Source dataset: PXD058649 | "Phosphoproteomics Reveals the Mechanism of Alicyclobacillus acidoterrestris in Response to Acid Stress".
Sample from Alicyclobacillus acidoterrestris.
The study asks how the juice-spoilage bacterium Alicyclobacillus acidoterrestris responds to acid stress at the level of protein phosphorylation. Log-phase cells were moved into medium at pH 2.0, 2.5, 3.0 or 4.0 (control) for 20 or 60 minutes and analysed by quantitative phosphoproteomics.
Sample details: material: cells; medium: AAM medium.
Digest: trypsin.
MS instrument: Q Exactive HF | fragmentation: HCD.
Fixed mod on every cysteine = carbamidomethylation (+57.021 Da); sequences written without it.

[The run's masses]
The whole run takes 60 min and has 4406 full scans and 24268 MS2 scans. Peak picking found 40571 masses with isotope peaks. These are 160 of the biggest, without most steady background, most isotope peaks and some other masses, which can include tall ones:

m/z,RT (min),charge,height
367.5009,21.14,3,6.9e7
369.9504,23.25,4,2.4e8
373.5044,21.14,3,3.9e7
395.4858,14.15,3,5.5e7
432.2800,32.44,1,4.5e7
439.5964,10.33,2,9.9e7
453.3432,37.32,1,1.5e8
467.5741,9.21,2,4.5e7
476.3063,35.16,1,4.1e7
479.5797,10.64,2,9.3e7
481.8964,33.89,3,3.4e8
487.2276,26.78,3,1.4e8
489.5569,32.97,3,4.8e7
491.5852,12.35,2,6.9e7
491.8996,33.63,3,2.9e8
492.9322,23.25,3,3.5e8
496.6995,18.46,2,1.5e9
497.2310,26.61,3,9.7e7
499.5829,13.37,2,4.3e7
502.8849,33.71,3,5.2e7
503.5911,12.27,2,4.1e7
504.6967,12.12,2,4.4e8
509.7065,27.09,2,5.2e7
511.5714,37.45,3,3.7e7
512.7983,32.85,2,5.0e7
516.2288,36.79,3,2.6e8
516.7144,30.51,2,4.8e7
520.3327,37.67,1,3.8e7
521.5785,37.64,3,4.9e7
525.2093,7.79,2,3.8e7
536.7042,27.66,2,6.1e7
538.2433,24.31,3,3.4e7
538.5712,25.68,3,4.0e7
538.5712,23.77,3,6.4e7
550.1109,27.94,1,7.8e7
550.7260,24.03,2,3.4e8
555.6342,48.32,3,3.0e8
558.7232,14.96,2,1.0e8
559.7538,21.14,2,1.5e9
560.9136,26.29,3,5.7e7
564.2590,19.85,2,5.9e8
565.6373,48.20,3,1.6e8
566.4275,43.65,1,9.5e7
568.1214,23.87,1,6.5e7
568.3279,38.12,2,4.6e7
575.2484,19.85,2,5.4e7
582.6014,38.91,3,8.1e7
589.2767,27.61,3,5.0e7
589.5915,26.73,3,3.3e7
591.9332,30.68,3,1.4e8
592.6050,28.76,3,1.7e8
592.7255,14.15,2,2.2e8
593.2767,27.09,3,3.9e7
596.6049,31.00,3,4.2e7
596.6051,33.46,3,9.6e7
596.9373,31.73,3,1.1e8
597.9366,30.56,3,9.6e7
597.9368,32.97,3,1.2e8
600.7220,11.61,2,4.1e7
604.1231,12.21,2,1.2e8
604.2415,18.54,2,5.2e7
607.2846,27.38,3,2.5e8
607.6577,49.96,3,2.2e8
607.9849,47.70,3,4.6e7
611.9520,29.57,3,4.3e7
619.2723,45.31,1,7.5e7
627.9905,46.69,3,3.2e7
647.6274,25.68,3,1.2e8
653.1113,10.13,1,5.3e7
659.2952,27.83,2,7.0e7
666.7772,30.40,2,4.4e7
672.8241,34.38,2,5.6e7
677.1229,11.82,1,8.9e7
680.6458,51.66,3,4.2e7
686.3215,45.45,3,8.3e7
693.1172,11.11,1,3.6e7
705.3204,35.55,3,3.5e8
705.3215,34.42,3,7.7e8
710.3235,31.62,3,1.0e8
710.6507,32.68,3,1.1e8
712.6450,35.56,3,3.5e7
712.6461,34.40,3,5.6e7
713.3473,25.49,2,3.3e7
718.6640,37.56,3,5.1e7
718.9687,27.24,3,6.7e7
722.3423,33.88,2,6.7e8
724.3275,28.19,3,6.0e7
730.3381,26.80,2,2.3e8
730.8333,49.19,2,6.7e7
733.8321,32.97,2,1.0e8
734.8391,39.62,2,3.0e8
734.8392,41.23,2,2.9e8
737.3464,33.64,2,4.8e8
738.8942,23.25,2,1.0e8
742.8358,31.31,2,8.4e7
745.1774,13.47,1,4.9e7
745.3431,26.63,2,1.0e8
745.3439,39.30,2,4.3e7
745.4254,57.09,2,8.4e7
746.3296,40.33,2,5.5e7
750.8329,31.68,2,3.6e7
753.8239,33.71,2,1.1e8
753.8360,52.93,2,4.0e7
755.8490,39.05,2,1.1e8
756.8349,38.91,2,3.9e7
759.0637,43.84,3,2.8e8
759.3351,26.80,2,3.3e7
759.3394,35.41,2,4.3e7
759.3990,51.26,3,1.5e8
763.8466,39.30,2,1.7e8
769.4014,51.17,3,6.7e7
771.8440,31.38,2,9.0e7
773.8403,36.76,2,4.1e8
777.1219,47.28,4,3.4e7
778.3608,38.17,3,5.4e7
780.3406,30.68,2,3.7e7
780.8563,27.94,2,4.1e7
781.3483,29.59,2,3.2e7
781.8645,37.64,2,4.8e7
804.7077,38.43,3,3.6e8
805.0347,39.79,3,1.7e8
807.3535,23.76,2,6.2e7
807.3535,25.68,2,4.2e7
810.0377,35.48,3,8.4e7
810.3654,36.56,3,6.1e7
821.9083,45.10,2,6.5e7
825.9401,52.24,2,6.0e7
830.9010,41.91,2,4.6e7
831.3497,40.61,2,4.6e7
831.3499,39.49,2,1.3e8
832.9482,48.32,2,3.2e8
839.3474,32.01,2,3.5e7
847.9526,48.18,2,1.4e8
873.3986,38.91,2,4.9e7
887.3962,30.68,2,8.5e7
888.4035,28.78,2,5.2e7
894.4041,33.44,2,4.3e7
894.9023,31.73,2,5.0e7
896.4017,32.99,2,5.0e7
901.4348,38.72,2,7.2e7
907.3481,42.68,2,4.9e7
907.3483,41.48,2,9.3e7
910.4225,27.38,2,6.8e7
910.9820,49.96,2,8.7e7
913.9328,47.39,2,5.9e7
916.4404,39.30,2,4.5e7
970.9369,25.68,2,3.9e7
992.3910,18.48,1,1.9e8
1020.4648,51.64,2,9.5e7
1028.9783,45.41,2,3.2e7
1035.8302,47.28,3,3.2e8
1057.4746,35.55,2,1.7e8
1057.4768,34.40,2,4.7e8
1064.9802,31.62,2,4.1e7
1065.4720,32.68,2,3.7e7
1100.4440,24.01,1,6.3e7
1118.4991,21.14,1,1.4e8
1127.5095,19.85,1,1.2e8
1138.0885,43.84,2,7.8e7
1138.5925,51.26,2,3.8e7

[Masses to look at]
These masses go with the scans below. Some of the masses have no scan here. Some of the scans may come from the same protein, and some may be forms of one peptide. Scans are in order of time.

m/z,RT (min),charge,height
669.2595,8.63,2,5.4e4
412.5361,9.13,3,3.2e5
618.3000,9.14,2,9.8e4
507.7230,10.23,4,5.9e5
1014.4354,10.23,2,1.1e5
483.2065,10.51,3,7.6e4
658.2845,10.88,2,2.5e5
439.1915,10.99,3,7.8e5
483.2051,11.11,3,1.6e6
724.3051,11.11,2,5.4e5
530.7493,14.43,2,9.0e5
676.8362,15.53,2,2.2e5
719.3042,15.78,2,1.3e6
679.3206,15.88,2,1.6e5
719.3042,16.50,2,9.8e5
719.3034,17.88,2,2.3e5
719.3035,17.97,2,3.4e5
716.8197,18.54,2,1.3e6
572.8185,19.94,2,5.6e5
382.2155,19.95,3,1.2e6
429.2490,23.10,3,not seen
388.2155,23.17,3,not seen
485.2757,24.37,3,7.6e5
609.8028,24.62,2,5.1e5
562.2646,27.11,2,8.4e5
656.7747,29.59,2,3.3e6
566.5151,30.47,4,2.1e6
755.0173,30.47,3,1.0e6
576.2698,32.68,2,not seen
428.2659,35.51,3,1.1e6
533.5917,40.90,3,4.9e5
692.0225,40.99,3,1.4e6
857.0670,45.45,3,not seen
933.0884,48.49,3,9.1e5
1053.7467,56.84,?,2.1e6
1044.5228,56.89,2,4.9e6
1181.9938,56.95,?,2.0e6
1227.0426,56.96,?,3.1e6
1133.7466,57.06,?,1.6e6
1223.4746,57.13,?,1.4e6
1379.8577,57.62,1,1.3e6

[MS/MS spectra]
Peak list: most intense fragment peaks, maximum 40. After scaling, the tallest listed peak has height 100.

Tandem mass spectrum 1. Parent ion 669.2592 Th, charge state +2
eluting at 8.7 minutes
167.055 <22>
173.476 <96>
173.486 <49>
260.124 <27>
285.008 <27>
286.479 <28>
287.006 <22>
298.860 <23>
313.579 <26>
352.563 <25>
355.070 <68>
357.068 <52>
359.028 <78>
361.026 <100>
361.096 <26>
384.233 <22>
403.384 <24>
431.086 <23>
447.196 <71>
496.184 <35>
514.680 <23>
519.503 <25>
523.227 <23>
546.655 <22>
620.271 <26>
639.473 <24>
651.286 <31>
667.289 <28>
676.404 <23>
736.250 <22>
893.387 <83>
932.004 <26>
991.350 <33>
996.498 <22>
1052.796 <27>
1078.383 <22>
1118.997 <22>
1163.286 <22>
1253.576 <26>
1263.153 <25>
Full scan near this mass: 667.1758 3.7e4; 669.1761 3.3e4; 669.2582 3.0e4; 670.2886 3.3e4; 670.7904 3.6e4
Best candidate: SATSPEGGDS[Phospho]RGH - 60%
From: Bifunctional protein GlmU (glmU, T0DP88), if the peptide is right
Fragment annotation: 991.35 y9; 496.18 y9²⁺; 1078.38 y10; 260.12 b3; 667.29 y7-H3PO4; 893.39 y9-H3PO4; 447.20 y9-H3PO4²⁺; 620.27 parent-H3PO4²⁺

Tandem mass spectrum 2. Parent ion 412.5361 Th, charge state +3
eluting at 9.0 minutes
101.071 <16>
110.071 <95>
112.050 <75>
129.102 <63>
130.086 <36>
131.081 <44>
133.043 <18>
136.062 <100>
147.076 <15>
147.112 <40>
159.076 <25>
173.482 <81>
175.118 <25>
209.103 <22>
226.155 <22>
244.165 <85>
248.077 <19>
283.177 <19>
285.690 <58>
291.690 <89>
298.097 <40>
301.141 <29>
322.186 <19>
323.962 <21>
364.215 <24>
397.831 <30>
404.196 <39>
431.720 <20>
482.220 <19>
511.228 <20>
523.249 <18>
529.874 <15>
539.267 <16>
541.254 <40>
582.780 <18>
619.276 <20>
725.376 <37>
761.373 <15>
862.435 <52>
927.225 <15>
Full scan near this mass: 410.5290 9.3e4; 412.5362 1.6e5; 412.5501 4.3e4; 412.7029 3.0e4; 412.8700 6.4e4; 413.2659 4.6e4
Best candidate: ASSQHAIHCPK - 99%
From: Uncharacterized protein (K1I37_12750, T0DHP6)
Fragment annotation: 147.11 y1; 244.17 y2; 404.20 y3; 541.25 y4; 725.38 y6; 862.44 y7; 431.72 y7²⁺; 539.27 y9²⁺; 582.78 y10²⁺; 159.08 b2; 511.23 b5; 129.10 y1-H2O; 130.09 y1-NH3; 226.16 y2-H2O; 131.08 a2; 322.19 HAI internal; 482.22 AIHC internal; 101.07 Q immonium; 110.07 H immonium; 133.04 C(cam) immonium

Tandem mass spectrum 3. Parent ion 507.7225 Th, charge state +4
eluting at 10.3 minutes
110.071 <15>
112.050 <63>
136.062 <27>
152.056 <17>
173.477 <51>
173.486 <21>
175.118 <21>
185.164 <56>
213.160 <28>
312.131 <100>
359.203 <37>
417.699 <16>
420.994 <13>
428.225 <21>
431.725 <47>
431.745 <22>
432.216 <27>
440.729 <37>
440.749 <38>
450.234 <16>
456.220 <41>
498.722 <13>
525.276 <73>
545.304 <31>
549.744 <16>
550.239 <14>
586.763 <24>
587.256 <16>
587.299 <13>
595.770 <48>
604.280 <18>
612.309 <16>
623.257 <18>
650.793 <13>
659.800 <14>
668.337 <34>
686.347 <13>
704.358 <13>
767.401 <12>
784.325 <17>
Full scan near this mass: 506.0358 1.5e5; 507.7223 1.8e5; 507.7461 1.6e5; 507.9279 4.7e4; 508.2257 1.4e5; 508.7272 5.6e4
Best candidate: QSLGHGQHGSGSGQSPS[Phospho]PSR - 90%
From: Hornerin (HRNR, Q86YZ3, Homo sapiens), a common contaminant
Fragment annotation: 175.12 y1; 359.20 y3; 623.26 y5; 312.13 y5²⁺; 595.77 b13²⁺; 659.80 b14²⁺; 428.23 y4-H3PO4; 525.28 y5-H3PO4; 612.31 y6-H3PO4; 586.76 b13-H2O²⁺; 587.26 b13-NH3²⁺; 650.79 b14-H2O²⁺; 110.07 H immonium

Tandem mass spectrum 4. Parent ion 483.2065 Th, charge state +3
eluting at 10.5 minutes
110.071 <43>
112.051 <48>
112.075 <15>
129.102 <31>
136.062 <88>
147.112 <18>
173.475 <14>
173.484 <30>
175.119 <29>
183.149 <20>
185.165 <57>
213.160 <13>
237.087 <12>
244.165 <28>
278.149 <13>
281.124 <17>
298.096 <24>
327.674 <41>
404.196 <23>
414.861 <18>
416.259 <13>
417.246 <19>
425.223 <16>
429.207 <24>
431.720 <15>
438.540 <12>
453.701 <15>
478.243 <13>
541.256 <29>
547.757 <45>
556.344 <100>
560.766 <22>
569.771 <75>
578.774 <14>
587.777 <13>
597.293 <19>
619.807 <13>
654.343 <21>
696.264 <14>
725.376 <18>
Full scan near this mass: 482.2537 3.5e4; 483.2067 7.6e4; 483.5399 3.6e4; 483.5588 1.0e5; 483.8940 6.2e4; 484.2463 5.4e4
Best candidate: MAS[Phospho]SQHAIHCPK as its M+1 isotope - 50%; else MASS[Phospho]QHAIHCPK as its M+1 isotope - 45%
From: Uncharacterized protein (K1I37_12750, T0DHP6)
Fragment annotation under the best match: 147.11 y1; 244.17 y2; 404.20 y3; 541.26 y4; 654.34 y5; 327.67 y5²⁺; 725.38 y6; 431.72 y7²⁺; 129.10 y1-H2O; 110.07 H immonium

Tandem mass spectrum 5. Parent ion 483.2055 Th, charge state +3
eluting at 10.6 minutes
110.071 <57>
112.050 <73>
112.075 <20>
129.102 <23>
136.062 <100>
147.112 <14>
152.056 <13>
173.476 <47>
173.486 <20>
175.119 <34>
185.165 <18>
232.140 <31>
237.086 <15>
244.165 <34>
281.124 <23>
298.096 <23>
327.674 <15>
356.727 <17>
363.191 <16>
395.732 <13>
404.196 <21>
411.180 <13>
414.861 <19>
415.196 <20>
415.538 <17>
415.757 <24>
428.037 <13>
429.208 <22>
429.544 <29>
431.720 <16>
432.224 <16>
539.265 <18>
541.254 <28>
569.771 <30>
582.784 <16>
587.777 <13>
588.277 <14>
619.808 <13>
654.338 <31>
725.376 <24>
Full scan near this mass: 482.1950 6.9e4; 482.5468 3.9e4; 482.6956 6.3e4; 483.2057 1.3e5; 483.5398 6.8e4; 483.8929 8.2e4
Best candidate: MAS[Phospho]SQHAIHCPK as its M+1 isotope - 80%; else MASS[Phospho]QHAIHCPK as its M+1 isotope - 15%
From: Uncharacterized protein (K1I37_12750, T0DHP6)
Fragment annotation under the best match: 147.11 y1; 244.17 y2; 404.20 y3; 541.25 y4; 654.34 y5; 327.67 y5²⁺; 725.38 y6; 363.19 y6²⁺; 431.72 y7²⁺; 539.27 y9²⁺; 129.10 y1-H2O; 411.18 IHC internal; 110.07 H immonium; 432.22 y7²⁺+i

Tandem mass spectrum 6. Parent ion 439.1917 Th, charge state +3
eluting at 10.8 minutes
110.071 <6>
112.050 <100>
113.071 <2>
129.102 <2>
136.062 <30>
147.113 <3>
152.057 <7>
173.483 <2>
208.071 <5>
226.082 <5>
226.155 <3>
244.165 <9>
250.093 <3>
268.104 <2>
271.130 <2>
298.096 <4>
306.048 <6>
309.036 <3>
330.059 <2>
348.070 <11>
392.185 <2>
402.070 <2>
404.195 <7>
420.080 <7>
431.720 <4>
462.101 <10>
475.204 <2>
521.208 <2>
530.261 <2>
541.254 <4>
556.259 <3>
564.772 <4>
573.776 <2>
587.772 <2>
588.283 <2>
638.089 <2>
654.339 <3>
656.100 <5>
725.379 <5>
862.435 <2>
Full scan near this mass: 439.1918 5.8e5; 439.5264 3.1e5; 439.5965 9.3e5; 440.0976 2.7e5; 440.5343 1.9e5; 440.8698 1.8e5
Against scan 2, this peptide measures about 79.97 Da heavier. Shared peaks include that scan's y1, y2, y3, y4, y6, y7 and y7²⁺.
Best candidate: ASS[Phospho]QHAIHCPK - 90%; else AS[Phospho]SQHAIHCPK - 10%
From: Uncharacterized protein (K1I37_12750, T0DHP6)
Fragment annotation under the best match: 147.11 y1; 244.17 y2; 404.20 y3; 541.25 y4; 271.13 y4²⁺; 654.34 y5; 725.38 y6; 862.44 y7; 431.72 y7²⁺; 129.10 y1-H2O; 226.16 y2-H2O; 530.26 y9-H3PO4²⁺; 573.78 y10-H3PO4²⁺; 110.07 H immonium

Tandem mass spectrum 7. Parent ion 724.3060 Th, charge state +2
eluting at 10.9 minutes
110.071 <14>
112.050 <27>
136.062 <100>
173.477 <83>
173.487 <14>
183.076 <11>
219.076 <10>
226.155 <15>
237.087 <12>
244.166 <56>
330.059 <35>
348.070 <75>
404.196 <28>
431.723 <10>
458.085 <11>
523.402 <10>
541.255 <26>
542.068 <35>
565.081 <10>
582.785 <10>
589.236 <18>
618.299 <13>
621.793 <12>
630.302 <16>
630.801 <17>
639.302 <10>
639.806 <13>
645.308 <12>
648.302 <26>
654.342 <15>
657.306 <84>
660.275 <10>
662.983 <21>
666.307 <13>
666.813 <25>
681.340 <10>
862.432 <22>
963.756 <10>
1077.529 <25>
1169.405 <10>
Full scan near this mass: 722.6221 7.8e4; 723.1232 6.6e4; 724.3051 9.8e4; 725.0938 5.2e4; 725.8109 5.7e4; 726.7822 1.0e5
Best candidate: MAS[Phospho]SQHAIHCPK as its M+1 isotope - 85%; else MASS[Phospho]QHAIHCPK as its M+1 isotope - 5%
From: Uncharacterized protein (K1I37_12750, T0DHP6)
Fragment annotation under the best match: 244.17 y2; 404.20 y3; 541.26 y4; 654.34 y5; 862.43 y7; 431.72 y7²⁺; 1077.53 y9; 226.16 y2-H2O; 110.07 H immonium

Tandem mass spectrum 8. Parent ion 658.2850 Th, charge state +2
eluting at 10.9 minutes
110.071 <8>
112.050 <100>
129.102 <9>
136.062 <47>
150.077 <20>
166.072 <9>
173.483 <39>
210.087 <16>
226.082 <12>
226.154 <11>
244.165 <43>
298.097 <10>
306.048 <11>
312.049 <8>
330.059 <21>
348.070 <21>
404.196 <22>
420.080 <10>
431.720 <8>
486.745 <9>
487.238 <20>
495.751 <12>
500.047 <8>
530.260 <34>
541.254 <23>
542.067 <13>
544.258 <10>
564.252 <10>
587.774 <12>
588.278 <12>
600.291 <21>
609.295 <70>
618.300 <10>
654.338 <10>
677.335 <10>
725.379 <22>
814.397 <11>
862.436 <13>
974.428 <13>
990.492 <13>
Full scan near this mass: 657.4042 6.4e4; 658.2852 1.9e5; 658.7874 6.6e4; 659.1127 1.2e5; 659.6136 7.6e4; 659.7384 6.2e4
Same neutral mass as scan 6, in a different charge state and at about the same time. The peaks in common include scan 6's y2, y3, y4, y5, y6, y7 and y7²⁺.
Best candidate: ASS[Phospho]QHAIHCPK - 90%; else AS[Phospho]SQHAIHCPK - 5%
From: Uncharacterized protein (K1I37_12750, T0DHP6)
Fragment annotation under the best match: 244.17 y2; 404.20 y3; 541.25 y4; 654.34 y5; 725.38 y6; 862.44 y7; 431.72 y7²⁺; 990.49 y8; 495.75 y8²⁺; 129.10 y1-H2O; 226.15 y2-H2O; 487.24 y8-NH3²⁺; 530.26 y9-H3PO4²⁺; 564.25 b6-H3PO4; 677.34 b7-H3PO4; 814.40 b8-H3PO4; 974.43 b9-H3PO4; 609.30 parent-H3PO4²⁺; 298.10 HC internal; 110.07 H immonium

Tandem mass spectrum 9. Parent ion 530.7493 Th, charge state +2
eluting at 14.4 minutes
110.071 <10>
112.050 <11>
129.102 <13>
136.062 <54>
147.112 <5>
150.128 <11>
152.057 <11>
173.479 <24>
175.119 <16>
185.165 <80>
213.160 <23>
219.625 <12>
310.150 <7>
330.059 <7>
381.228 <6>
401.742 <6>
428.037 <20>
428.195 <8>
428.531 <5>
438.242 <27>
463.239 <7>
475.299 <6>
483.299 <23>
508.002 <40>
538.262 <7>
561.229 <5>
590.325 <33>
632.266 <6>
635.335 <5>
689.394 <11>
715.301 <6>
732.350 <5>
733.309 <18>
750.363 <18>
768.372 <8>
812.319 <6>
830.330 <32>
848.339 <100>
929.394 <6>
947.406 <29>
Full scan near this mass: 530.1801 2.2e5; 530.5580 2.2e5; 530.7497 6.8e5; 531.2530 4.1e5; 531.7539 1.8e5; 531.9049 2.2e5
Best candidate: IVDTEY[Phospho]IK - 95%
From: DISARM system SNF2-like helicase DrmD (drmD, T0DCE9)
Fragment annotation: 147.11 y1; 632.27 y4; 733.31 y5; 848.34 y6; 947.41 y7; 213.16 b2; 129.10 y1-H2O; 715.30 y5-H2O; 830.33 y6-H2O; 929.39 y7-H2O; 185.17 a2

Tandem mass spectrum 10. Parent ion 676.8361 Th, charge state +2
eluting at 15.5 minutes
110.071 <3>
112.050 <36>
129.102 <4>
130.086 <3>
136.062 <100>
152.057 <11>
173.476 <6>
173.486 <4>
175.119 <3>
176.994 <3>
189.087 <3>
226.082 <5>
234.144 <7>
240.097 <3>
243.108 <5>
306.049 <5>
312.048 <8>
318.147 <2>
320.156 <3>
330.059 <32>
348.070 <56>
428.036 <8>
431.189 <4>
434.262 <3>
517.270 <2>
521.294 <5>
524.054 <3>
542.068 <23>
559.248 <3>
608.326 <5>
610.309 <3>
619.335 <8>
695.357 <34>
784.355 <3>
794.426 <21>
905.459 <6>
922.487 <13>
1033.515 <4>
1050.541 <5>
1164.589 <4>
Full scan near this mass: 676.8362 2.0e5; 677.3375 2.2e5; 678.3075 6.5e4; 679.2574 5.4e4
Best candidate: STNQQVSSSSLSK - 99%
From: M20/M25/M40 family metallo-hydrolase (K1I37_17435, T0D6J4)
Fragment annotation: 234.14 y2; 434.26 y4; 521.29 y5; 608.33 y6; 695.36 y7; 794.43 y8; 922.49 y9; 1050.54 y10; 1164.59 y11; 189.09 b2; 431.19 b4; 559.25 b5; 129.10 y1-H2O; 130.09 y1-NH3; 905.46 y9-NH3; 1033.52 y10-NH3

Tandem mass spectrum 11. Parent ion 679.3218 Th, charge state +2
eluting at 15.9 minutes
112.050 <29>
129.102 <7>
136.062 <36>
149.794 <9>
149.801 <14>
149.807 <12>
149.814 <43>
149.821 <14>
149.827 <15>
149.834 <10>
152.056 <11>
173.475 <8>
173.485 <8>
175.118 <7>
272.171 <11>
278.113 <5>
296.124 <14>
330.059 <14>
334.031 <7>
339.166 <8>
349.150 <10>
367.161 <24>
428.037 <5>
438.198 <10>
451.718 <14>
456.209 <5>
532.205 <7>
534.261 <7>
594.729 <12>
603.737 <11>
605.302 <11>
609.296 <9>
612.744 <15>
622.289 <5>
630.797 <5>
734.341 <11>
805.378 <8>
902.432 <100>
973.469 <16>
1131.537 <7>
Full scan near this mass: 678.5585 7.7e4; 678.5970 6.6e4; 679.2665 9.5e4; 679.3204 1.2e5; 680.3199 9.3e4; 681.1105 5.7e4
Best candidate: EPSAAPAEAASSNR - 99%
From: 30S ribosomal protein S1 (rpsA, T0CTC1)
Fragment annotation: 175.12 y1; 534.26 y5; 605.30 y6; 734.34 y7; 805.38 y8; 902.43 y9; 451.72 y9²⁺; 973.47 y10; 1131.54 y12; 456.21 b5; 296.12 b3-H2O; 367.16 b4-H2O; 438.20 b5-H2O

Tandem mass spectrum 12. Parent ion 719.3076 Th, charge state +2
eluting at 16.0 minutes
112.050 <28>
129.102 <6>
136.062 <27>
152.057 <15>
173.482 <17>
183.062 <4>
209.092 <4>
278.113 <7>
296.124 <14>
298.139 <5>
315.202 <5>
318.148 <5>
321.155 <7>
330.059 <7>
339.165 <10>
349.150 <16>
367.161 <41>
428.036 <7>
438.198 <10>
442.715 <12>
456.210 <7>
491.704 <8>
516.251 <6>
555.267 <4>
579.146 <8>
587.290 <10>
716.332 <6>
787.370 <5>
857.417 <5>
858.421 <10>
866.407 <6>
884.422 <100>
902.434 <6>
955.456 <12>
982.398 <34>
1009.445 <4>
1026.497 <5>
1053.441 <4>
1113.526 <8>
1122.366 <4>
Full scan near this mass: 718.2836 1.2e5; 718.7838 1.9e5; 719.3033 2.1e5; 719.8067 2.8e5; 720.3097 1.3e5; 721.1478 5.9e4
Against scan 11, the neutral mass is about 79.97 Da heavier. The peaks in common include scan 11's b5. Moved by the same mass, divided by the ion's charge: that scan's y9 to 982.40, y9²⁺ to 491.70, y10 to 1053.44.
Best candidate: EPSAAPAEAASS[Phospho]NR - 55%; else EPSAAPAEAAS[Phospho]SNR - 35%
From: 30S ribosomal protein S1 (rpsA, T0CTC1)
Fragment annotation under the best match: 982.40 y9; 491.70 y9²⁺; 1053.44 y10; 456.21 b5; 516.25 y5-H3PO4; 587.29 y6-H3PO4; 716.33 y7-H3PO4; 787.37 y8-H3PO4; 884.42 y9-H3PO4; 442.72 y9-H3PO4²⁺; 955.46 y10-H3PO4; 1026.50 y11-H3PO4; 1113.53 y12-H3PO4; 209.09 b2-H2O; 296.12 b3-H2O; 367.16 b4-H2O; 438.20 b5-H2O; 298.14 PAE internal

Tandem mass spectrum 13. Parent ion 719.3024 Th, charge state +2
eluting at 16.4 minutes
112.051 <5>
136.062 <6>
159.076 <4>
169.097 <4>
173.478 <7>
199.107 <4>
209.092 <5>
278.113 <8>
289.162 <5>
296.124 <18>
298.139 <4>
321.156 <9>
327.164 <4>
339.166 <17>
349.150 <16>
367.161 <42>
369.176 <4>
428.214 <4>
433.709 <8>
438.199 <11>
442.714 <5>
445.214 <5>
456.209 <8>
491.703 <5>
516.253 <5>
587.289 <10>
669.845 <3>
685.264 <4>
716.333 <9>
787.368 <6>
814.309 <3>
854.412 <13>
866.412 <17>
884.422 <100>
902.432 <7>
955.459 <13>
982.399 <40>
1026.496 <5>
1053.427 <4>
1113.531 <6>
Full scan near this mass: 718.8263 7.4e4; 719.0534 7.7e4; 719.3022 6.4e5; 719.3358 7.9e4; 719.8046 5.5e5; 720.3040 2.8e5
Relative to scan 11, the neutral mass is about 79.96 Da heavier. Shared peaks include scan 11's b5. Shifted by that mass, divided by the ion's charge: scan 11's y6 to 685.26, y7 to 814.31, y9 to 982.40, y9²⁺ to 491.70, y10 to 1053.43.
Best candidate: EPSAAPAEAASS[Phospho]NR - 60%; else EPSAAPAEAAS[Phospho]SNR - 35%
From: 30S ribosomal protein S1 (rpsA, T0CTC1)
Fragment annotation under the best match: 289.16 y2; 685.26 y6; 814.31 y7; 982.40 y9; 491.70 y9²⁺; 1053.43 y10; 456.21 b5; 445.21 y4-H3PO4; 516.25 y5-H3PO4; 587.29 y6-H3PO4; 716.33 y7-H3PO4; 787.37 y8-H3PO4; 884.42 y9-H3PO4; 442.71 y9-H3PO4²⁺; 955.46 y10-H3PO4; 1026.50 y11-H3PO4; 1113.53 y12-H3PO4; 209.09 b2-H2O; 296.12 b3-H2O; 367.16 b4-H2O; 438.20 b5-H2O; 199.11 a2; 428.21 a5; 159.08 SA internal; 169.10 AP internal; 298.14 PAE internal; 327.16 PSAA internal; 369.18 APAE internal

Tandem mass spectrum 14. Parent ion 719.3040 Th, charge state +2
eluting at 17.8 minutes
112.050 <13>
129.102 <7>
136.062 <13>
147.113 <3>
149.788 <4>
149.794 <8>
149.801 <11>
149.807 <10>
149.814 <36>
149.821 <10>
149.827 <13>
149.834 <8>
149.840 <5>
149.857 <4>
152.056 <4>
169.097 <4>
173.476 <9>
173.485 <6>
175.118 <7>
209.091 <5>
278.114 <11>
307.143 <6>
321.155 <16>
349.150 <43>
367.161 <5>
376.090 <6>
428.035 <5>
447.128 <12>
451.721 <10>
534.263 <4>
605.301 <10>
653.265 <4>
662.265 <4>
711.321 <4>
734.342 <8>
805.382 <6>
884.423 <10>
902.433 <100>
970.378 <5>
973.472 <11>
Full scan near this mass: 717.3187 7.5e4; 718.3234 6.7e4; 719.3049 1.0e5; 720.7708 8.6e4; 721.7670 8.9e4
Relative to scan 11, the neutral mass is about 79.96 Da heavier. Shared peaks include that scan's y1, y5, y6, y7, y8, y9, y9²⁺ and y10.
Best candidate: EPS[Phospho]AAPAEAASSNR - 99%
From: 30S ribosomal protein S1 (rpsA, T0CTC1)
Fragment annotation: 175.12 y1; 534.26 y5; 605.30 y6; 734.34 y7; 805.38 y8; 902.43 y9; 451.72 y9²⁺; 973.47 y10; 884.42 y9-H2O; 209.09 b2-H2O; 376.09 b3-H2O; 367.16 b4-H3PO4; 447.13 b4-H2O; 169.10 AP internal

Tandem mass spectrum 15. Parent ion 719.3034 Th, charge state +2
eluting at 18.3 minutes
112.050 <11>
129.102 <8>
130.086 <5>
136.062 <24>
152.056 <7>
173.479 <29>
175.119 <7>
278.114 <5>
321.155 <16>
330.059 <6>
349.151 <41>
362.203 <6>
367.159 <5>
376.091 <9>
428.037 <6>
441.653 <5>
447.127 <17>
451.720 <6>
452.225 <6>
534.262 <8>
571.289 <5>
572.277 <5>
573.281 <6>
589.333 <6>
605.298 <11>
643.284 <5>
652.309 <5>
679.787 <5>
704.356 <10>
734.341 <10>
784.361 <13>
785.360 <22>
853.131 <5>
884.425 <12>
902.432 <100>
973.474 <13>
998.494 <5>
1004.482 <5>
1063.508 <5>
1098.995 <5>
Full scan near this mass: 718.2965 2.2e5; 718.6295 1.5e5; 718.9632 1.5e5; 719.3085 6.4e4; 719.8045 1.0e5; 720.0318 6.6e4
Same precursor as scan 14. Shared peaks include scan 14's y1, y5, y6, y7, y9, y9²⁺ and y10.
Best candidate: EPS[Phospho]AAPAEAASSNR - 90%
From: 30S ribosomal protein S1 (rpsA, T0CTC1)
Fragment annotation: 175.12 y1; 534.26 y5; 605.30 y6; 734.34 y7; 902.43 y9; 451.72 y9²⁺; 973.47 y10; 884.43 y9-H2O; 376.09 b3-H2O; 367.16 b4-H3PO4; 447.13 b4-H2O; 452.23 y9²⁺+i

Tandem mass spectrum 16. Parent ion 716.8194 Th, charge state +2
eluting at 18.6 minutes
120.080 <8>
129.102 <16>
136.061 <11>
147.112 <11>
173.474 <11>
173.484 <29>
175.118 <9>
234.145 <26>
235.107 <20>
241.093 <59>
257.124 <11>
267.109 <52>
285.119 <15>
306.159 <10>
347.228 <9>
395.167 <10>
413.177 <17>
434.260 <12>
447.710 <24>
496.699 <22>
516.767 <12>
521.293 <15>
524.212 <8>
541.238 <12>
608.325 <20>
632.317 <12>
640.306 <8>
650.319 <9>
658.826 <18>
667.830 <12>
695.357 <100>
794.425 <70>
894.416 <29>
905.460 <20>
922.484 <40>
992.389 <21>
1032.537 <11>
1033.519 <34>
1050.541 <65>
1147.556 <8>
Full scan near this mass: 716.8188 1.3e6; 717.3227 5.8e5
Compared with scan 10, the neutral mass is about 79.97 Da heavier. Shared peaks include scan 10's y2, y4, y5, y6, y7, y8, y9 and y10.
Best candidate: S[Phospho]TNQQVSSSSLSK - 65%; else ST[Phospho]NQQVSSSSLSK - 30%
From: M20/M25/M40 family metallo-hydrolase (K1I37_17435, T0D6J4)
Fragment annotation under the best match: 147.11 y1; 234.15 y2; 347.23 y3; 434.26 y4; 521.29 y5; 608.33 y6; 695.36 y7; 794.43 y8; 922.48 y9; 1050.54 y10; 129.10 y1-H2O; 905.46 y9-NH3; 1032.54 y10-H2O; 1033.52 y10-NH3; 516.77 y10-H2O²⁺; 1147.56 y11-NH3; 285.12 b3-H3PO4; 413.18 b4-H3PO4; 541.24 b5-H3PO4; 640.31 b6-H3PO4; 667.83 parent-H3PO4²⁺; 257.12 QQ internal

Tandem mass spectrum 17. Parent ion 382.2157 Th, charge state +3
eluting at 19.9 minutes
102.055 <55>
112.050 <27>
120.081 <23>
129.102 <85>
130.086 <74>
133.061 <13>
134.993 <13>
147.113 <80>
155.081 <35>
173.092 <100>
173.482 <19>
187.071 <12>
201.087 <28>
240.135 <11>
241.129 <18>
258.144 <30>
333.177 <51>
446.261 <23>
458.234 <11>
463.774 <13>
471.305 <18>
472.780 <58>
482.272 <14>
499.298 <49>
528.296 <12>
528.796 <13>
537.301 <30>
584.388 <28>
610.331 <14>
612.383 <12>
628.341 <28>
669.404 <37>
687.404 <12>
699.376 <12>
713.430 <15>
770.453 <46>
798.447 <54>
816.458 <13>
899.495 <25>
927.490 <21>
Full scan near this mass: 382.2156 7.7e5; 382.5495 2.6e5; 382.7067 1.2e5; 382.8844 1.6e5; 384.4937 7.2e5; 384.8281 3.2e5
Best candidate: AETRLQIGEK - 99%
From: Cell division protein FtsZ (ftsZ, T0DPX5)
Fragment annotation: 147.11 y1; 333.18 y3; 446.26 y4; 687.40 y6; 472.78 y8²⁺; 537.30 y9²⁺; 201.09 b2; 458.23 b4; 699.38 b6; 129.10 y1-H2O; 130.09 y1-NH3; 258.14 y2-H2O; 463.77 y8-H2O²⁺; 528.30 y9-H2O²⁺; 173.09 a2; 187.07 GE internal; 499.30 TRLQ internal; 102.06 E immonium; 528.80 y9-H2O²⁺+i

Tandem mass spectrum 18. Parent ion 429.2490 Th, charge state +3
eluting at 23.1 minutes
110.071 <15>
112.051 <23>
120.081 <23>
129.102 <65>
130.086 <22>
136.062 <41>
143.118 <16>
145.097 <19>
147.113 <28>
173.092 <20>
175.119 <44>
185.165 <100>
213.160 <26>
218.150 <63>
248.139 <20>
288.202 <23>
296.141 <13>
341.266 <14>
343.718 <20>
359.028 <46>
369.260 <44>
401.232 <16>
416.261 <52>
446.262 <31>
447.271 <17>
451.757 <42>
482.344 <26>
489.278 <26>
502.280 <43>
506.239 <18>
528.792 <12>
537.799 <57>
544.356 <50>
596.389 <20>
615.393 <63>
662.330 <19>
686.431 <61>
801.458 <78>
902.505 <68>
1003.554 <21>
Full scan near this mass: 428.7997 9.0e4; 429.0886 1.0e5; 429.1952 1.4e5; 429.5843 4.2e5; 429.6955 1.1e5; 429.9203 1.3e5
Best candidate: RIVLNSNSNLR - 90%
From: Uncharacterized protein (K1I37_21205, T0BTJ8)
Fragment annotation: 175.12 y1; 288.20 y2; 489.28 y4; 369.26 b3; 482.34 b4; 596.39 b5; 341.27 a3

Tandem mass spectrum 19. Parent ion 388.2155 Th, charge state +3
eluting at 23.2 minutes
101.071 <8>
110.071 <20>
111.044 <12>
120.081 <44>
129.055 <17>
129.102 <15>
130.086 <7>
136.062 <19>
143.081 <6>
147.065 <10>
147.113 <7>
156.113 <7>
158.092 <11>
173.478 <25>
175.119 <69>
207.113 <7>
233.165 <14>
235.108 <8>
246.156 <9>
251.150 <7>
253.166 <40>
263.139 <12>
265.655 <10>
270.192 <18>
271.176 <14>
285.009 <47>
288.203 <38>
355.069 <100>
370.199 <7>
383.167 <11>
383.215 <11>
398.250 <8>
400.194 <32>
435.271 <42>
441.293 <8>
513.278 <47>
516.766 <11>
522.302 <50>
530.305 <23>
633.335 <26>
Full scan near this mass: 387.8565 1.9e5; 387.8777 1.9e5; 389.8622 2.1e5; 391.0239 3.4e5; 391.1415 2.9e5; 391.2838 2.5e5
Best candidate: IRQDQSFIR - 99%
From: CBS domain-containing protein (K1I37_11725, T0BFA8)
Fragment annotation: 175.12 y1; 288.20 y2; 435.27 y3; 522.30 y4; 270.19 b2; 398.25 b3; 513.28 b4; 158.09 y1-NH3; 271.18 y2-NH3; 633.34 y5-NH3; 516.77 y8-NH3²⁺; 253.17 b2-NH3; 207.11 SF-CO internal; 235.11 SF internal; 400.19 RQD internal; 101.07 Q immonium; 120.08 F immonium

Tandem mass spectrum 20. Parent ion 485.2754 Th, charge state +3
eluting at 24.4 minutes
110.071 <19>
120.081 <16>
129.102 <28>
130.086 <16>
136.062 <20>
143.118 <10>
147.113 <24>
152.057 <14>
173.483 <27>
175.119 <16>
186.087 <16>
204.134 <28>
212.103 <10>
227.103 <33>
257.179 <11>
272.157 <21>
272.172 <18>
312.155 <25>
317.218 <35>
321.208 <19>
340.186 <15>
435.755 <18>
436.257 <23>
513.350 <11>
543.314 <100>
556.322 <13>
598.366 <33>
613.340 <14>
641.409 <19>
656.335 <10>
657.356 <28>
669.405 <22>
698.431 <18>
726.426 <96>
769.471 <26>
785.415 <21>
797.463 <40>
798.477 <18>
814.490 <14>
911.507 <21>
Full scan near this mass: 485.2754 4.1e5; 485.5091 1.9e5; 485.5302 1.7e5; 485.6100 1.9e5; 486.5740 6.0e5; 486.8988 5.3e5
Best candidate: LTRGLGAGANPEIGK - 99%
From: Cell division protein FtsZ (ftsZ, T0DPX5)
Fragment annotation: 147.11 y1; 204.13 y2; 317.22 y3; 543.31 y5; 272.16 y5²⁺; 657.36 y6; 785.42 y8; 598.37 b6; 669.41 b7; 726.43 b8; 797.46 b9; 911.51 b10; 129.10 y1-H2O; 130.09 y1-NH3; 641.41 a7; 698.43 a8; 769.47 a9; 186.09 AN internal; 212.10 NP internal; 227.10 PE internal; 340.19 PEI internal

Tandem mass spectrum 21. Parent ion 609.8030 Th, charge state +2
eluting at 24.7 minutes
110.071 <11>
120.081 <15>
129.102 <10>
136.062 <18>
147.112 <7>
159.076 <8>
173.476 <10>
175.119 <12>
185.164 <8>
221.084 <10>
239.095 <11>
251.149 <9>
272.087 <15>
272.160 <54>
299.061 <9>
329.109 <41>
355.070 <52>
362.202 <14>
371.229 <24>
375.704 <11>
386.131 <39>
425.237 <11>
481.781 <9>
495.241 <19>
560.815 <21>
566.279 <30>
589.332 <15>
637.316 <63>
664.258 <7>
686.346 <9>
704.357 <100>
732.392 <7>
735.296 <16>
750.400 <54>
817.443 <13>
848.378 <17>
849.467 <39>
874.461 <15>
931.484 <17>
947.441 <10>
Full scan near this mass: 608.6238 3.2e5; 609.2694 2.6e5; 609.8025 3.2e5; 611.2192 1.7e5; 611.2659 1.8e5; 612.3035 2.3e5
Best candidate: SAIVLAAGHGS[Phospho]R - 99%
From: Bifunctional protein GlmU (glmU, T0DP88)
Fragment annotation: 175.12 y1; 664.26 y6; 735.30 y7; 848.38 y8; 947.44 y9; 566.28 y11²⁺; 159.08 b2; 272.16 b3; 371.23 b4; 495.24 y5-H3PO4; 637.32 y7-H3PO4; 750.40 y8-H3PO4; 375.70 y8-H3PO4²⁺; 849.47 y9-H3PO4; 425.24 y9-H3PO4²⁺; 481.78 y10-H3PO4²⁺; 560.82 parent-H3PO4²⁺; 110.07 H immonium

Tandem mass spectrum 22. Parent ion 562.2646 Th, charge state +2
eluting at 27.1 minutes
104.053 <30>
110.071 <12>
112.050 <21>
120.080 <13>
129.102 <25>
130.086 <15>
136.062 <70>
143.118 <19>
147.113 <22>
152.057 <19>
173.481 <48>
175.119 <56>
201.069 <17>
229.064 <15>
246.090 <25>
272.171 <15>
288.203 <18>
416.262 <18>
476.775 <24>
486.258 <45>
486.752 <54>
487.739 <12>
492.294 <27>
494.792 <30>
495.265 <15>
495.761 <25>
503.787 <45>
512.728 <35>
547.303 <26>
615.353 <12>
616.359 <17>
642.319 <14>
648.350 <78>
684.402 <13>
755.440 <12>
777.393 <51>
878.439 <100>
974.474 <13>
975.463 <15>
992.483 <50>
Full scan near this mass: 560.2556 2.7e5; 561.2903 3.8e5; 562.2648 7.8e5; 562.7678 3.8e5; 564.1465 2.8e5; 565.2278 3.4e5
Best candidate: MNTETMQIR - 99%
From: Uncharacterized protein (K1I37_12655, T0C9A8)
Fragment annotation: 175.12 y1; 288.20 y2; 416.26 y3; 547.30 y4; 648.35 y5; 777.39 y6; 878.44 y7; 992.48 y8; 246.09 b2; 974.47 y8-H2O; 975.46 y8-NH3; 487.74 y8-H2O²⁺; 229.06 b2-NH3; 104.05 M immonium

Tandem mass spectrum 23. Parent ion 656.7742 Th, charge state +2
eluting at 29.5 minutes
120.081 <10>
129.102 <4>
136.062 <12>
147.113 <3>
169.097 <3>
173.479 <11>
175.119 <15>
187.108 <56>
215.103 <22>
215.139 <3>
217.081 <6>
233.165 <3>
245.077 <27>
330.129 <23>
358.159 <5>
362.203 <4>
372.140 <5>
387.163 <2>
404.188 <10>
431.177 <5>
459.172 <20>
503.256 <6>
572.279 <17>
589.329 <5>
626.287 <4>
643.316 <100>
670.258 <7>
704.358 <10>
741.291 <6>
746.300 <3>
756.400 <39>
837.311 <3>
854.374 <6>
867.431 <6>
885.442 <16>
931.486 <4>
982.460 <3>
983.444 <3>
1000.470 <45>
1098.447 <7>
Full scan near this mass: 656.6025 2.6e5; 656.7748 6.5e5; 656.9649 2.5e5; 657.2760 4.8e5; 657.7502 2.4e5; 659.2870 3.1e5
Best candidate: DVDEIAS[Phospho]VNDR - 99%
From: Bifunctional protein GlmU (glmU, T0DP88)
Fragment annotation: 175.12 y1; 404.19 y3; 503.26 y4; 670.26 y5; 741.29 y6; 854.37 y7; 1098.45 y9; 215.10 b2; 330.13 b3; 459.17 b4; 387.16 y3-NH3; 572.28 y5-H3PO4; 643.32 y6-H3PO4; 756.40 y7-H3PO4; 885.44 y8-H3PO4; 1000.47 y9-H3PO4; 187.11 a2; 431.18 a4; 217.08 DE-CO internal; 245.08 DE internal; 358.16 DEI internal

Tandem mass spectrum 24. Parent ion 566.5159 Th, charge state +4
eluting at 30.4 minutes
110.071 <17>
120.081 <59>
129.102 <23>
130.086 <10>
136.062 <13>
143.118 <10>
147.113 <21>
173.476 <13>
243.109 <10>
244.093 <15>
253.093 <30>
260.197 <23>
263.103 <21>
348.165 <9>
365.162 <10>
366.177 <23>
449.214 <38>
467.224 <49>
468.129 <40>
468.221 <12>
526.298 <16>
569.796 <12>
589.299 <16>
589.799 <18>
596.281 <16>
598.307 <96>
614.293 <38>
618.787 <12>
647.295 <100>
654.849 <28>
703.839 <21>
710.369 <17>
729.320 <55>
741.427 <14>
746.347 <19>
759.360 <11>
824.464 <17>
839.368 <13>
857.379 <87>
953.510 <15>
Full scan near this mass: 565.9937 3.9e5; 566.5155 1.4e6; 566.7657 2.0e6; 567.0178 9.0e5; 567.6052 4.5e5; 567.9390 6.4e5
Best candidate: HDITFDQIGGQET[Phospho]SKHELK - 85%; else HDITFDQIGGQETS[Phospho]KHELK - 10%
From: AAA family ATPase (K1I37_11405, A0A9E6ZHH1)
Fragment annotation under the best match: 147.11 y1; 260.20 y2; 526.30 y4; 741.43 y6; 618.79 y10²⁺; 647.30 y11²⁺; 703.84 y12²⁺; 253.09 b2; 366.18 b3; 467.22 b4; 614.29 b5; 729.32 b6; 365.16 b6²⁺; 857.38 b7; 129.10 y1-H2O; 130.09 y1-NH3; 824.46 y7-H3PO4; 953.51 y8-H3PO4; 569.80 y10-H3PO4²⁺; 598.31 y11-H3PO4²⁺; 654.85 y12-H3PO4²⁺; 759.36 y13-NH3²⁺; 348.17 b3-H2O; 449.21 b4-H2O; 596.28 b5-H2O; 839.37 b7-H2O; 243.11 GGQ internal; 244.09 DQ internal; 263.10 FD internal; 110.07 H immonium; 120.08 F immonium

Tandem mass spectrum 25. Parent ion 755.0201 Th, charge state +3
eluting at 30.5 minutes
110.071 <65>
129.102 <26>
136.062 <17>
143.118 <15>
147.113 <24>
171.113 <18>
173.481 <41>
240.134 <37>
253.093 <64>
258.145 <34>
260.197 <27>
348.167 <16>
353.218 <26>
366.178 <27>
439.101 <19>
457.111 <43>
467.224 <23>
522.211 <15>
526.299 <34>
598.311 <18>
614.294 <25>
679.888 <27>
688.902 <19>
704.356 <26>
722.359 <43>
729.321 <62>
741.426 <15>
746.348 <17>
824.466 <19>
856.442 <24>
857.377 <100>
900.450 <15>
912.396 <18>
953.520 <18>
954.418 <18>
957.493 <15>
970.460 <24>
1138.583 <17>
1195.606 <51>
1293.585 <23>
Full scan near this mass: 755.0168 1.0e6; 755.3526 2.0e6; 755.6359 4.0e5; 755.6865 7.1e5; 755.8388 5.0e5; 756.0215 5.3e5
The same neutral mass as scan 24, at another charge and at about the same time. Shared peaks include scan 24's b4, b5, b6, b7, y1, y2, y4 and y6.
Best candidate: HDITFDQIGGQET[Phospho]SKHELK - 85%; else HDITFDQIGGQETS[Phospho]KHELK - 15%
From: AAA family ATPase (K1I37_11405, A0A9E6ZHH1)
Fragment annotation under the best match: 147.11 y1; 260.20 y2; 526.30 y4; 741.43 y6; 1293.59 y11; 253.09 b2; 366.18 b3; 467.22 b4; 614.29 b5; 729.32 b6; 857.38 b7; 970.46 b8; 129.10 y1-H2O; 824.47 y7-H3PO4; 1138.58 y10-H3PO4; 1195.61 y11-H3PO4; 598.31 y11-H3PO4²⁺; 900.45 y16-H3PO4²⁺; 348.17 b3-H2O; 722.36 parent-H3PO4³⁺; 143.12 IG-CO internal; 171.11 IG internal; 110.07 H immonium

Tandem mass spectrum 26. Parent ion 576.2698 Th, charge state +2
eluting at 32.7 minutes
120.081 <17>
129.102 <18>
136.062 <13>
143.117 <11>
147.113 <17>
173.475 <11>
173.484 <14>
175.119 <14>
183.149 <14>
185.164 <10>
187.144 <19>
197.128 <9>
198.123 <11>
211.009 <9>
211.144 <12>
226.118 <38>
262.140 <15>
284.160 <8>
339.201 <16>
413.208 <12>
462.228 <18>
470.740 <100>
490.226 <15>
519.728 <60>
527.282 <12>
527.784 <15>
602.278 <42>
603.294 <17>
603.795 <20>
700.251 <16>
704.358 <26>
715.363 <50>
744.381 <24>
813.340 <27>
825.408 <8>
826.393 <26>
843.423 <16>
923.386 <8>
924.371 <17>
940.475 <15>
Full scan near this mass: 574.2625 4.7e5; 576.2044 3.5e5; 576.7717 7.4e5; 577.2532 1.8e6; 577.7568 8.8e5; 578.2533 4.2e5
Best candidate: LPQLGDS[Phospho]VDK - 99%
From: Biotin attachment protein (K1I37_11715, T0BQ64)
Fragment annotation: 147.11 y1; 262.14 y2; 700.25 y6; 813.34 y7; 519.73 y9²⁺; 211.14 b2; 339.20 b3; 129.10 y1-H2O; 602.28 y6-H3PO4; 715.36 y7-H3PO4; 843.42 y8-H3PO4; 923.39 y8-H2O; 924.37 y8-NH3; 940.48 y9-H3PO4; 470.74 y9-H3PO4²⁺; 183.15 a2; 527.28 parent-H3PO4²⁺; 198.12 PQ-CO internal; 226.12 PQ internal; 527.78 parent-H3PO4²⁺+i

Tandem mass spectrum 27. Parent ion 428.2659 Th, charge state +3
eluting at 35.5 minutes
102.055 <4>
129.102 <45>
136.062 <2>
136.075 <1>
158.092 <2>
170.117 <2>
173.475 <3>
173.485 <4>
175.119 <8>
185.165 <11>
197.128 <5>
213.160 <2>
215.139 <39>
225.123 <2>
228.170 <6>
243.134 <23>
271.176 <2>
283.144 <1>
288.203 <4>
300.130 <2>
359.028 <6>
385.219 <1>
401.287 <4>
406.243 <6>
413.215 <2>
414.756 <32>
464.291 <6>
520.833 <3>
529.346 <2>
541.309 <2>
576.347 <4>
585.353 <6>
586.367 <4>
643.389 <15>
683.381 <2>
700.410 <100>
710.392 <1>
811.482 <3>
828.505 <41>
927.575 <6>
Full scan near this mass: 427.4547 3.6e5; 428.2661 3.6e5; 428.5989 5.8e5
Best candidate: LELVKGGGGALLR - 99%
From: Ribose-5-phosphate isomerase A (rpiA, T0DHQ1)
Fragment annotation: 175.12 y1; 288.20 y2; 401.29 y3; 529.35 y5; 586.37 y6; 643.39 y7; 700.41 y8; 828.51 y9; 414.76 y9²⁺; 927.58 y10; 464.29 y10²⁺; 520.83 y11²⁺; 585.35 y12²⁺; 243.13 b2; 158.09 y1-NH3; 271.18 y2-NH3; 683.38 y8-NH3; 576.35 y12-H2O²⁺; 225.12 b2-H2O; 215.14 a2; 185.17 LV-CO internal; 213.16 LV internal; 228.17 VK internal; 102.06 E immonium

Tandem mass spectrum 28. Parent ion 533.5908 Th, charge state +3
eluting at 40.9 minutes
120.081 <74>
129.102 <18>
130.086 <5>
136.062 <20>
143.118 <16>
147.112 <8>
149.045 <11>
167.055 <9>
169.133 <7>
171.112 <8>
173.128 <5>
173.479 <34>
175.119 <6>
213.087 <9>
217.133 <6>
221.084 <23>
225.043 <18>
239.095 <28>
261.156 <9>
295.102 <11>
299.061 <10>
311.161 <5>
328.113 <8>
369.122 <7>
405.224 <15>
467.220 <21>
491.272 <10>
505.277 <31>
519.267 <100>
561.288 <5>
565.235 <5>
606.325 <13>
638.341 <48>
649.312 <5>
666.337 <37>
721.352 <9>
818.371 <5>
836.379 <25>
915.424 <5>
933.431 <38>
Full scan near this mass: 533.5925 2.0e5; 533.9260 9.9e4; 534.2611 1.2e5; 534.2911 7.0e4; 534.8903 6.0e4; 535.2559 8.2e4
Best candidate: RTFNFPDDTPFNK - 99%
From: Uncharacterized protein (K1I37_21205, T0BTJ8)
Fragment annotation: 147.11 y1; 261.16 y2; 505.28 y4; 606.33 y5; 721.35 y6; 836.38 y7; 933.43 y8; 467.22 y8²⁺; 405.22 b3; 519.27 b4; 666.34 b5; 129.10 y1-H2O; 130.09 y1-NH3; 818.37 y7-H2O; 915.42 y8-H2O; 649.31 b5-NH3; 491.27 a4; 638.34 a5; 213.09 PD internal; 328.11 PDD internal; 120.08 F immonium

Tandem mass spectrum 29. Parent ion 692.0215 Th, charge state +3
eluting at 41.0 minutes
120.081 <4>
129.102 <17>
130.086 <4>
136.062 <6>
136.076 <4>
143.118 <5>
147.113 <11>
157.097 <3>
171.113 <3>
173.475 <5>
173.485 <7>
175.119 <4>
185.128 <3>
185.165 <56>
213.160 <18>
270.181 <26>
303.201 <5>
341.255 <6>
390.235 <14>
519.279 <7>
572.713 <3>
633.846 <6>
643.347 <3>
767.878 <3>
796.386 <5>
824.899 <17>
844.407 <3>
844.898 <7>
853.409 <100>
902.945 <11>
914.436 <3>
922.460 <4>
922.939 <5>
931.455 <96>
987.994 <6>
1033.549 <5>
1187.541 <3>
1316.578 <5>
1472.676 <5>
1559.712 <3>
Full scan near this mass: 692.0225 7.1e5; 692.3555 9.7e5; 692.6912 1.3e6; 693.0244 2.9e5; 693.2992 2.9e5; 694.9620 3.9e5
Best candidate: VIGVGGGGCNAVNRMIESGVK - 99%
From: Cell division protein FtsZ (ftsZ, T0DPX5)
Fragment annotation: 147.11 y1; 303.20 y3; 390.24 y4; 519.28 y5; 1033.55 y9; 767.88 y14²⁺; 796.39 y15²⁺; 824.90 y16²⁺; 853.41 y17²⁺; 902.95 y18²⁺; 931.46 y19²⁺; 987.99 y20²⁺; 213.16 b2; 270.18 b3; 129.10 y1-H2O; 130.09 y1-NH3; 844.41 y17-H2O²⁺; 844.90 y17-NH3²⁺; 922.94 y19-NH3²⁺; 185.17 a2; 143.12 IG-CO internal; 157.10 GV internal; 171.11 IG internal

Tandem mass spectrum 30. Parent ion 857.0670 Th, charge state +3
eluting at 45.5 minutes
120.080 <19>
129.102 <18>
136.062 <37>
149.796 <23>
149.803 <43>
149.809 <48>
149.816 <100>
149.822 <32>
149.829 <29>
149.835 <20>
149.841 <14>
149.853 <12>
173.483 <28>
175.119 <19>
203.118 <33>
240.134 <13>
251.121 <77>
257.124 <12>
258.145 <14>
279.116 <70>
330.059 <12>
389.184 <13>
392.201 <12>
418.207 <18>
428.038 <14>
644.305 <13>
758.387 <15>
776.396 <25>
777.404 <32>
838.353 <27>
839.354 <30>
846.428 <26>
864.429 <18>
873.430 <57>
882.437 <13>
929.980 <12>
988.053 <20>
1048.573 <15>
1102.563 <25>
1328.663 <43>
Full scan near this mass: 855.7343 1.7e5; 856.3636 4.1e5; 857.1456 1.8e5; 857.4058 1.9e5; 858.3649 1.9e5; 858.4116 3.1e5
Best candidate: unknown

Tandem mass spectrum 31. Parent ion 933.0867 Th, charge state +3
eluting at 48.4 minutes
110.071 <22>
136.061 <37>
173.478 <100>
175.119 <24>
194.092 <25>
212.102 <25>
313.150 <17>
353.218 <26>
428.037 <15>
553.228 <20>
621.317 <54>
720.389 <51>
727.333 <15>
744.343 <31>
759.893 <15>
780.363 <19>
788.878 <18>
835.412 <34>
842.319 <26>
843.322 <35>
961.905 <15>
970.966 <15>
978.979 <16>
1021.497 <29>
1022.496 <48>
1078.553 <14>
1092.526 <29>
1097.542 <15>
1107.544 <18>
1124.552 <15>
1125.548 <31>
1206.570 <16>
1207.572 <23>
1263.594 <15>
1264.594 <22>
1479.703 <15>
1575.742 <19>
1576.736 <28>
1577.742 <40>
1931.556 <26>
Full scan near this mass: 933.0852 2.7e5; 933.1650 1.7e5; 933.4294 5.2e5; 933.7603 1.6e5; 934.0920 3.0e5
Best candidate: HS[Phospho]TIHDAPPSVPNTGNAWDVPAFMR - 65%; else HST[Phospho]IHDAPPSVPNTGNAWDVPAFMR - 20%
From: Cell division protein FtsZ (ftsZ, T0DPX5)
Fragment annotation under the best match: 175.12 y1; 621.32 y5; 720.39 y6; 835.41 y7; 1021.50 y8; 1092.53 y9; 1206.57 y10; 1263.59 y11; 1575.74 y14; 842.32 b7; 744.34 b7-H3PO4; 553.23 b10-H2O²⁺; 1124.55 b11-H3PO4; 313.15 PNT internal; 110.07 H immonium; 1207.57 y10+i; 1264.59 y11+i; 1576.74 y14+i; 1577.74 y14+2i

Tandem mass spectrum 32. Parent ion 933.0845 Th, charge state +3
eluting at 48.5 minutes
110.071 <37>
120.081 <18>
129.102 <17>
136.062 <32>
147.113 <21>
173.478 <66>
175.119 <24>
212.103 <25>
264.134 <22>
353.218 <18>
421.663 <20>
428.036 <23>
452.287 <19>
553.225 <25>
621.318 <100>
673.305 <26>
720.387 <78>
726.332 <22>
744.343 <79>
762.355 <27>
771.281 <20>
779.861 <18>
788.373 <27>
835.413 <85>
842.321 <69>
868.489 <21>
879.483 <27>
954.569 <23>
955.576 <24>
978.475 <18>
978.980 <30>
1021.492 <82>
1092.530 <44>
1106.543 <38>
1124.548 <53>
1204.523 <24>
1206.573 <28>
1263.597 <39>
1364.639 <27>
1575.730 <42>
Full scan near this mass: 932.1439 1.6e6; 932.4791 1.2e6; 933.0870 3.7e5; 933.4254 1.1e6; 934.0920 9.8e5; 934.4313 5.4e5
Best candidate: HS[Phospho]TIHDAPPSVPNTGNAWDVPAFMR - 70%; else HST[Phospho]IHDAPPSVPNTGNAWDVPAFMR - 20%
From: Cell division protein FtsZ (ftsZ, T0DPX5)
Fragment annotation under the best match: 175.12 y1; 621.32 y5; 720.39 y6; 835.41 y7; 1021.49 y8; 1092.53 y9; 1206.57 y10; 1263.60 y11; 1364.64 y12; 1575.73 y14; 788.37 y14²⁺; 978.48 y18²⁺; 771.28 b6; 842.32 b7; 421.66 b7²⁺; 779.86 y14-NH3²⁺; 673.31 b6-H3PO4; 744.34 b7-H3PO4; 553.23 b10-H2O²⁺; 1124.55 b11-H3PO4; 1204.52 b11-H2O; 212.10 PN internal; 110.07 H immonium; 120.08 F immonium; 978.98 y18²⁺+i

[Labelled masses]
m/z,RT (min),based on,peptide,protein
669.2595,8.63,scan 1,SATSPEGGDS[Phospho]RGH (uncertain),"glmU, if the peptide is right"
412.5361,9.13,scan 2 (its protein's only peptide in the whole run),ASSQHAIHCPK,Uncharacterized protein (T0DHP6) (rests on one peptide)
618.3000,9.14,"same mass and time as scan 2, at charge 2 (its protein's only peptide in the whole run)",ASSQHAIHCPK,Uncharacterized protein (T0DHP6) (rests on one peptide)
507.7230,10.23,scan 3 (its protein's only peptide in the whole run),QSLGHGQHGSGSGQSPS[Phospho]PSR,"HRNR of Homo sapiens, a contaminant (rests on one peptide)"
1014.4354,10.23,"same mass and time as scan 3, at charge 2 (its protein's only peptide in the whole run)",QSLGHGQHGSGSGQSPS[Phospho]PSR,"HRNR of Homo sapiens, a contaminant (rests on one peptide)"
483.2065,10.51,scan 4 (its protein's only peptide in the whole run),MAS[Phospho]SQHAIHCPK as its M+1 isotope (site uncertain),Uncharacterized protein (T0DHP6) (rests on one peptide)
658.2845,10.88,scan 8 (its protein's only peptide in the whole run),ASS[Phospho]QHAIHCPK (site uncertain),Uncharacterized protein (T0DHP6) (rests on one peptide)
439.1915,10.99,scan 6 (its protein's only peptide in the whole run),ASS[Phospho]QHAIHCPK (site uncertain),Uncharacterized protein (T0DHP6) (rests on one peptide)
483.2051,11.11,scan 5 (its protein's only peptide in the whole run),MAS[Phospho]SQHAIHCPK as its M+1 isotope (site uncertain),Uncharacterized protein (T0DHP6) (rests on one peptide)
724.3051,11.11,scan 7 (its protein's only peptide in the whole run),MAS[Phospho]SQHAIHCPK as its M+1 isotope (site uncertain),Uncharacterized protein (T0DHP6) (rests on one peptide)
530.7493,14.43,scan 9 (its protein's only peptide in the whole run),IVDTEY[Phospho]IK,drmD (rests on one peptide)
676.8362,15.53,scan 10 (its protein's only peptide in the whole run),STNQQVSSSSLSK,M20/M25/M40 family metallo-hydrolase (T0D6J4) (rests on one peptide)
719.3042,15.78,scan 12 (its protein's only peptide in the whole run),EPSAAPAEAASS[Phospho]NR (site uncertain),rpsA (rests on one peptide)
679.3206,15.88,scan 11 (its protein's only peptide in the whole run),EPSAAPAEAASSNR,rpsA (rests on one peptide)
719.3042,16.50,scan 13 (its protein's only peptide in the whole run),EPSAAPAEAASS[Phospho]NR (site uncertain),rpsA (rests on one peptide)
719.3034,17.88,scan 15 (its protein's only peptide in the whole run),EPS[Phospho]AAPAEAASSNR,rpsA (rests on one peptide)
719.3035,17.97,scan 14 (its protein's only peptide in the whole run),EPS[Phospho]AAPAEAASSNR,rpsA (rests on one peptide)
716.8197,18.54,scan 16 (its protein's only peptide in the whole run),S[Phospho]TNQQVSSSSLSK (site uncertain),M20/M25/M40 family metallo-hydrolase (T0D6J4) (rests on one peptide)
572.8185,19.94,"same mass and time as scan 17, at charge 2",AETRLQIGEK,ftsZ
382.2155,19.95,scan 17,AETRLQIGEK,ftsZ
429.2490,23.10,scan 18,RIVLNSNSNLR,Uncharacterized protein (T0BTJ8)
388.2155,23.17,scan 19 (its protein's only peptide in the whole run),IRQDQSFIR,CBS domain-containing protein (T0BFA8) (rests on one peptide)
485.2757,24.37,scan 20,LTRGLGAGANPEIGK,ftsZ
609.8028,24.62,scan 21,SAIVLAAGHGS[Phospho]R,glmU
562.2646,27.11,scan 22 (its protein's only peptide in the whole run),MNTETMQIR,Uncharacterized protein (T0C9A8) (rests on one peptide)
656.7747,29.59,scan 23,DVDEIAS[Phospho]VNDR,glmU
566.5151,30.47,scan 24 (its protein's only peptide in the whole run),HDITFDQIGGQET[Phospho]SKHELK (site uncertain),AAA family ATPase (A0A9E6ZHH1) (rests on one peptide)
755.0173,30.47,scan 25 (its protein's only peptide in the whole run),HDITFDQIGGQET[Phospho]SKHELK (site uncertain),AAA family ATPase (A0A9E6ZHH1) (rests on one peptide)
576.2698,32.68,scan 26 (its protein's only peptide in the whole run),LPQLGDS[Phospho]VDK,Biotin attachment protein (T0BQ64) (rests on one peptide)
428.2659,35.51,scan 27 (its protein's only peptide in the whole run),LELVKGGGGALLR,rpiA (rests on one peptide)
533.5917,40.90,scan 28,RTFNFPDDTPFNK,Uncharacterized protein (T0BTJ8)
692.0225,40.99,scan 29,VIGVGGGGCNAVNRMIESGVK,ftsZ
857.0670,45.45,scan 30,unknown,-
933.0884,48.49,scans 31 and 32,HS[Phospho]TIHDAPPSVPNTGNAWDVPAFMR (site uncertain),ftsZ
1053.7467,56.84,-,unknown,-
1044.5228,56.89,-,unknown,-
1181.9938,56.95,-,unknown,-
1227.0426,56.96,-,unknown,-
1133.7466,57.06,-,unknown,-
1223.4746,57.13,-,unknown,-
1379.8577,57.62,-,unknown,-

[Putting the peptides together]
- Scans 2, 4, 5, 6, 7 and 8: 2 peptides of Uncharacterized protein (K1I37_12750, T0DHP6). These scans cover residues 1-12 of its 61 residues.
- Scans 17, 20, 29, 31 and 32: 4 peptides of Cell division protein FtsZ (ftsZ, T0DPX5). These scans cover residues 16-36, 55-79 and 337-361 of its 372 residues.
- Scans 18 and 28: 2 peptides of Uncharacterized protein (K1I37_21205, T0BTJ8). These scans cover residues 188-211 of its 310 residues.
- Scans 21 and 23: 2 peptides of Bifunctional protein GlmU (glmU, T0DP88). These scans cover residues 4-15 and 219-229 of its 470 residues. Scan 1 may belong here too.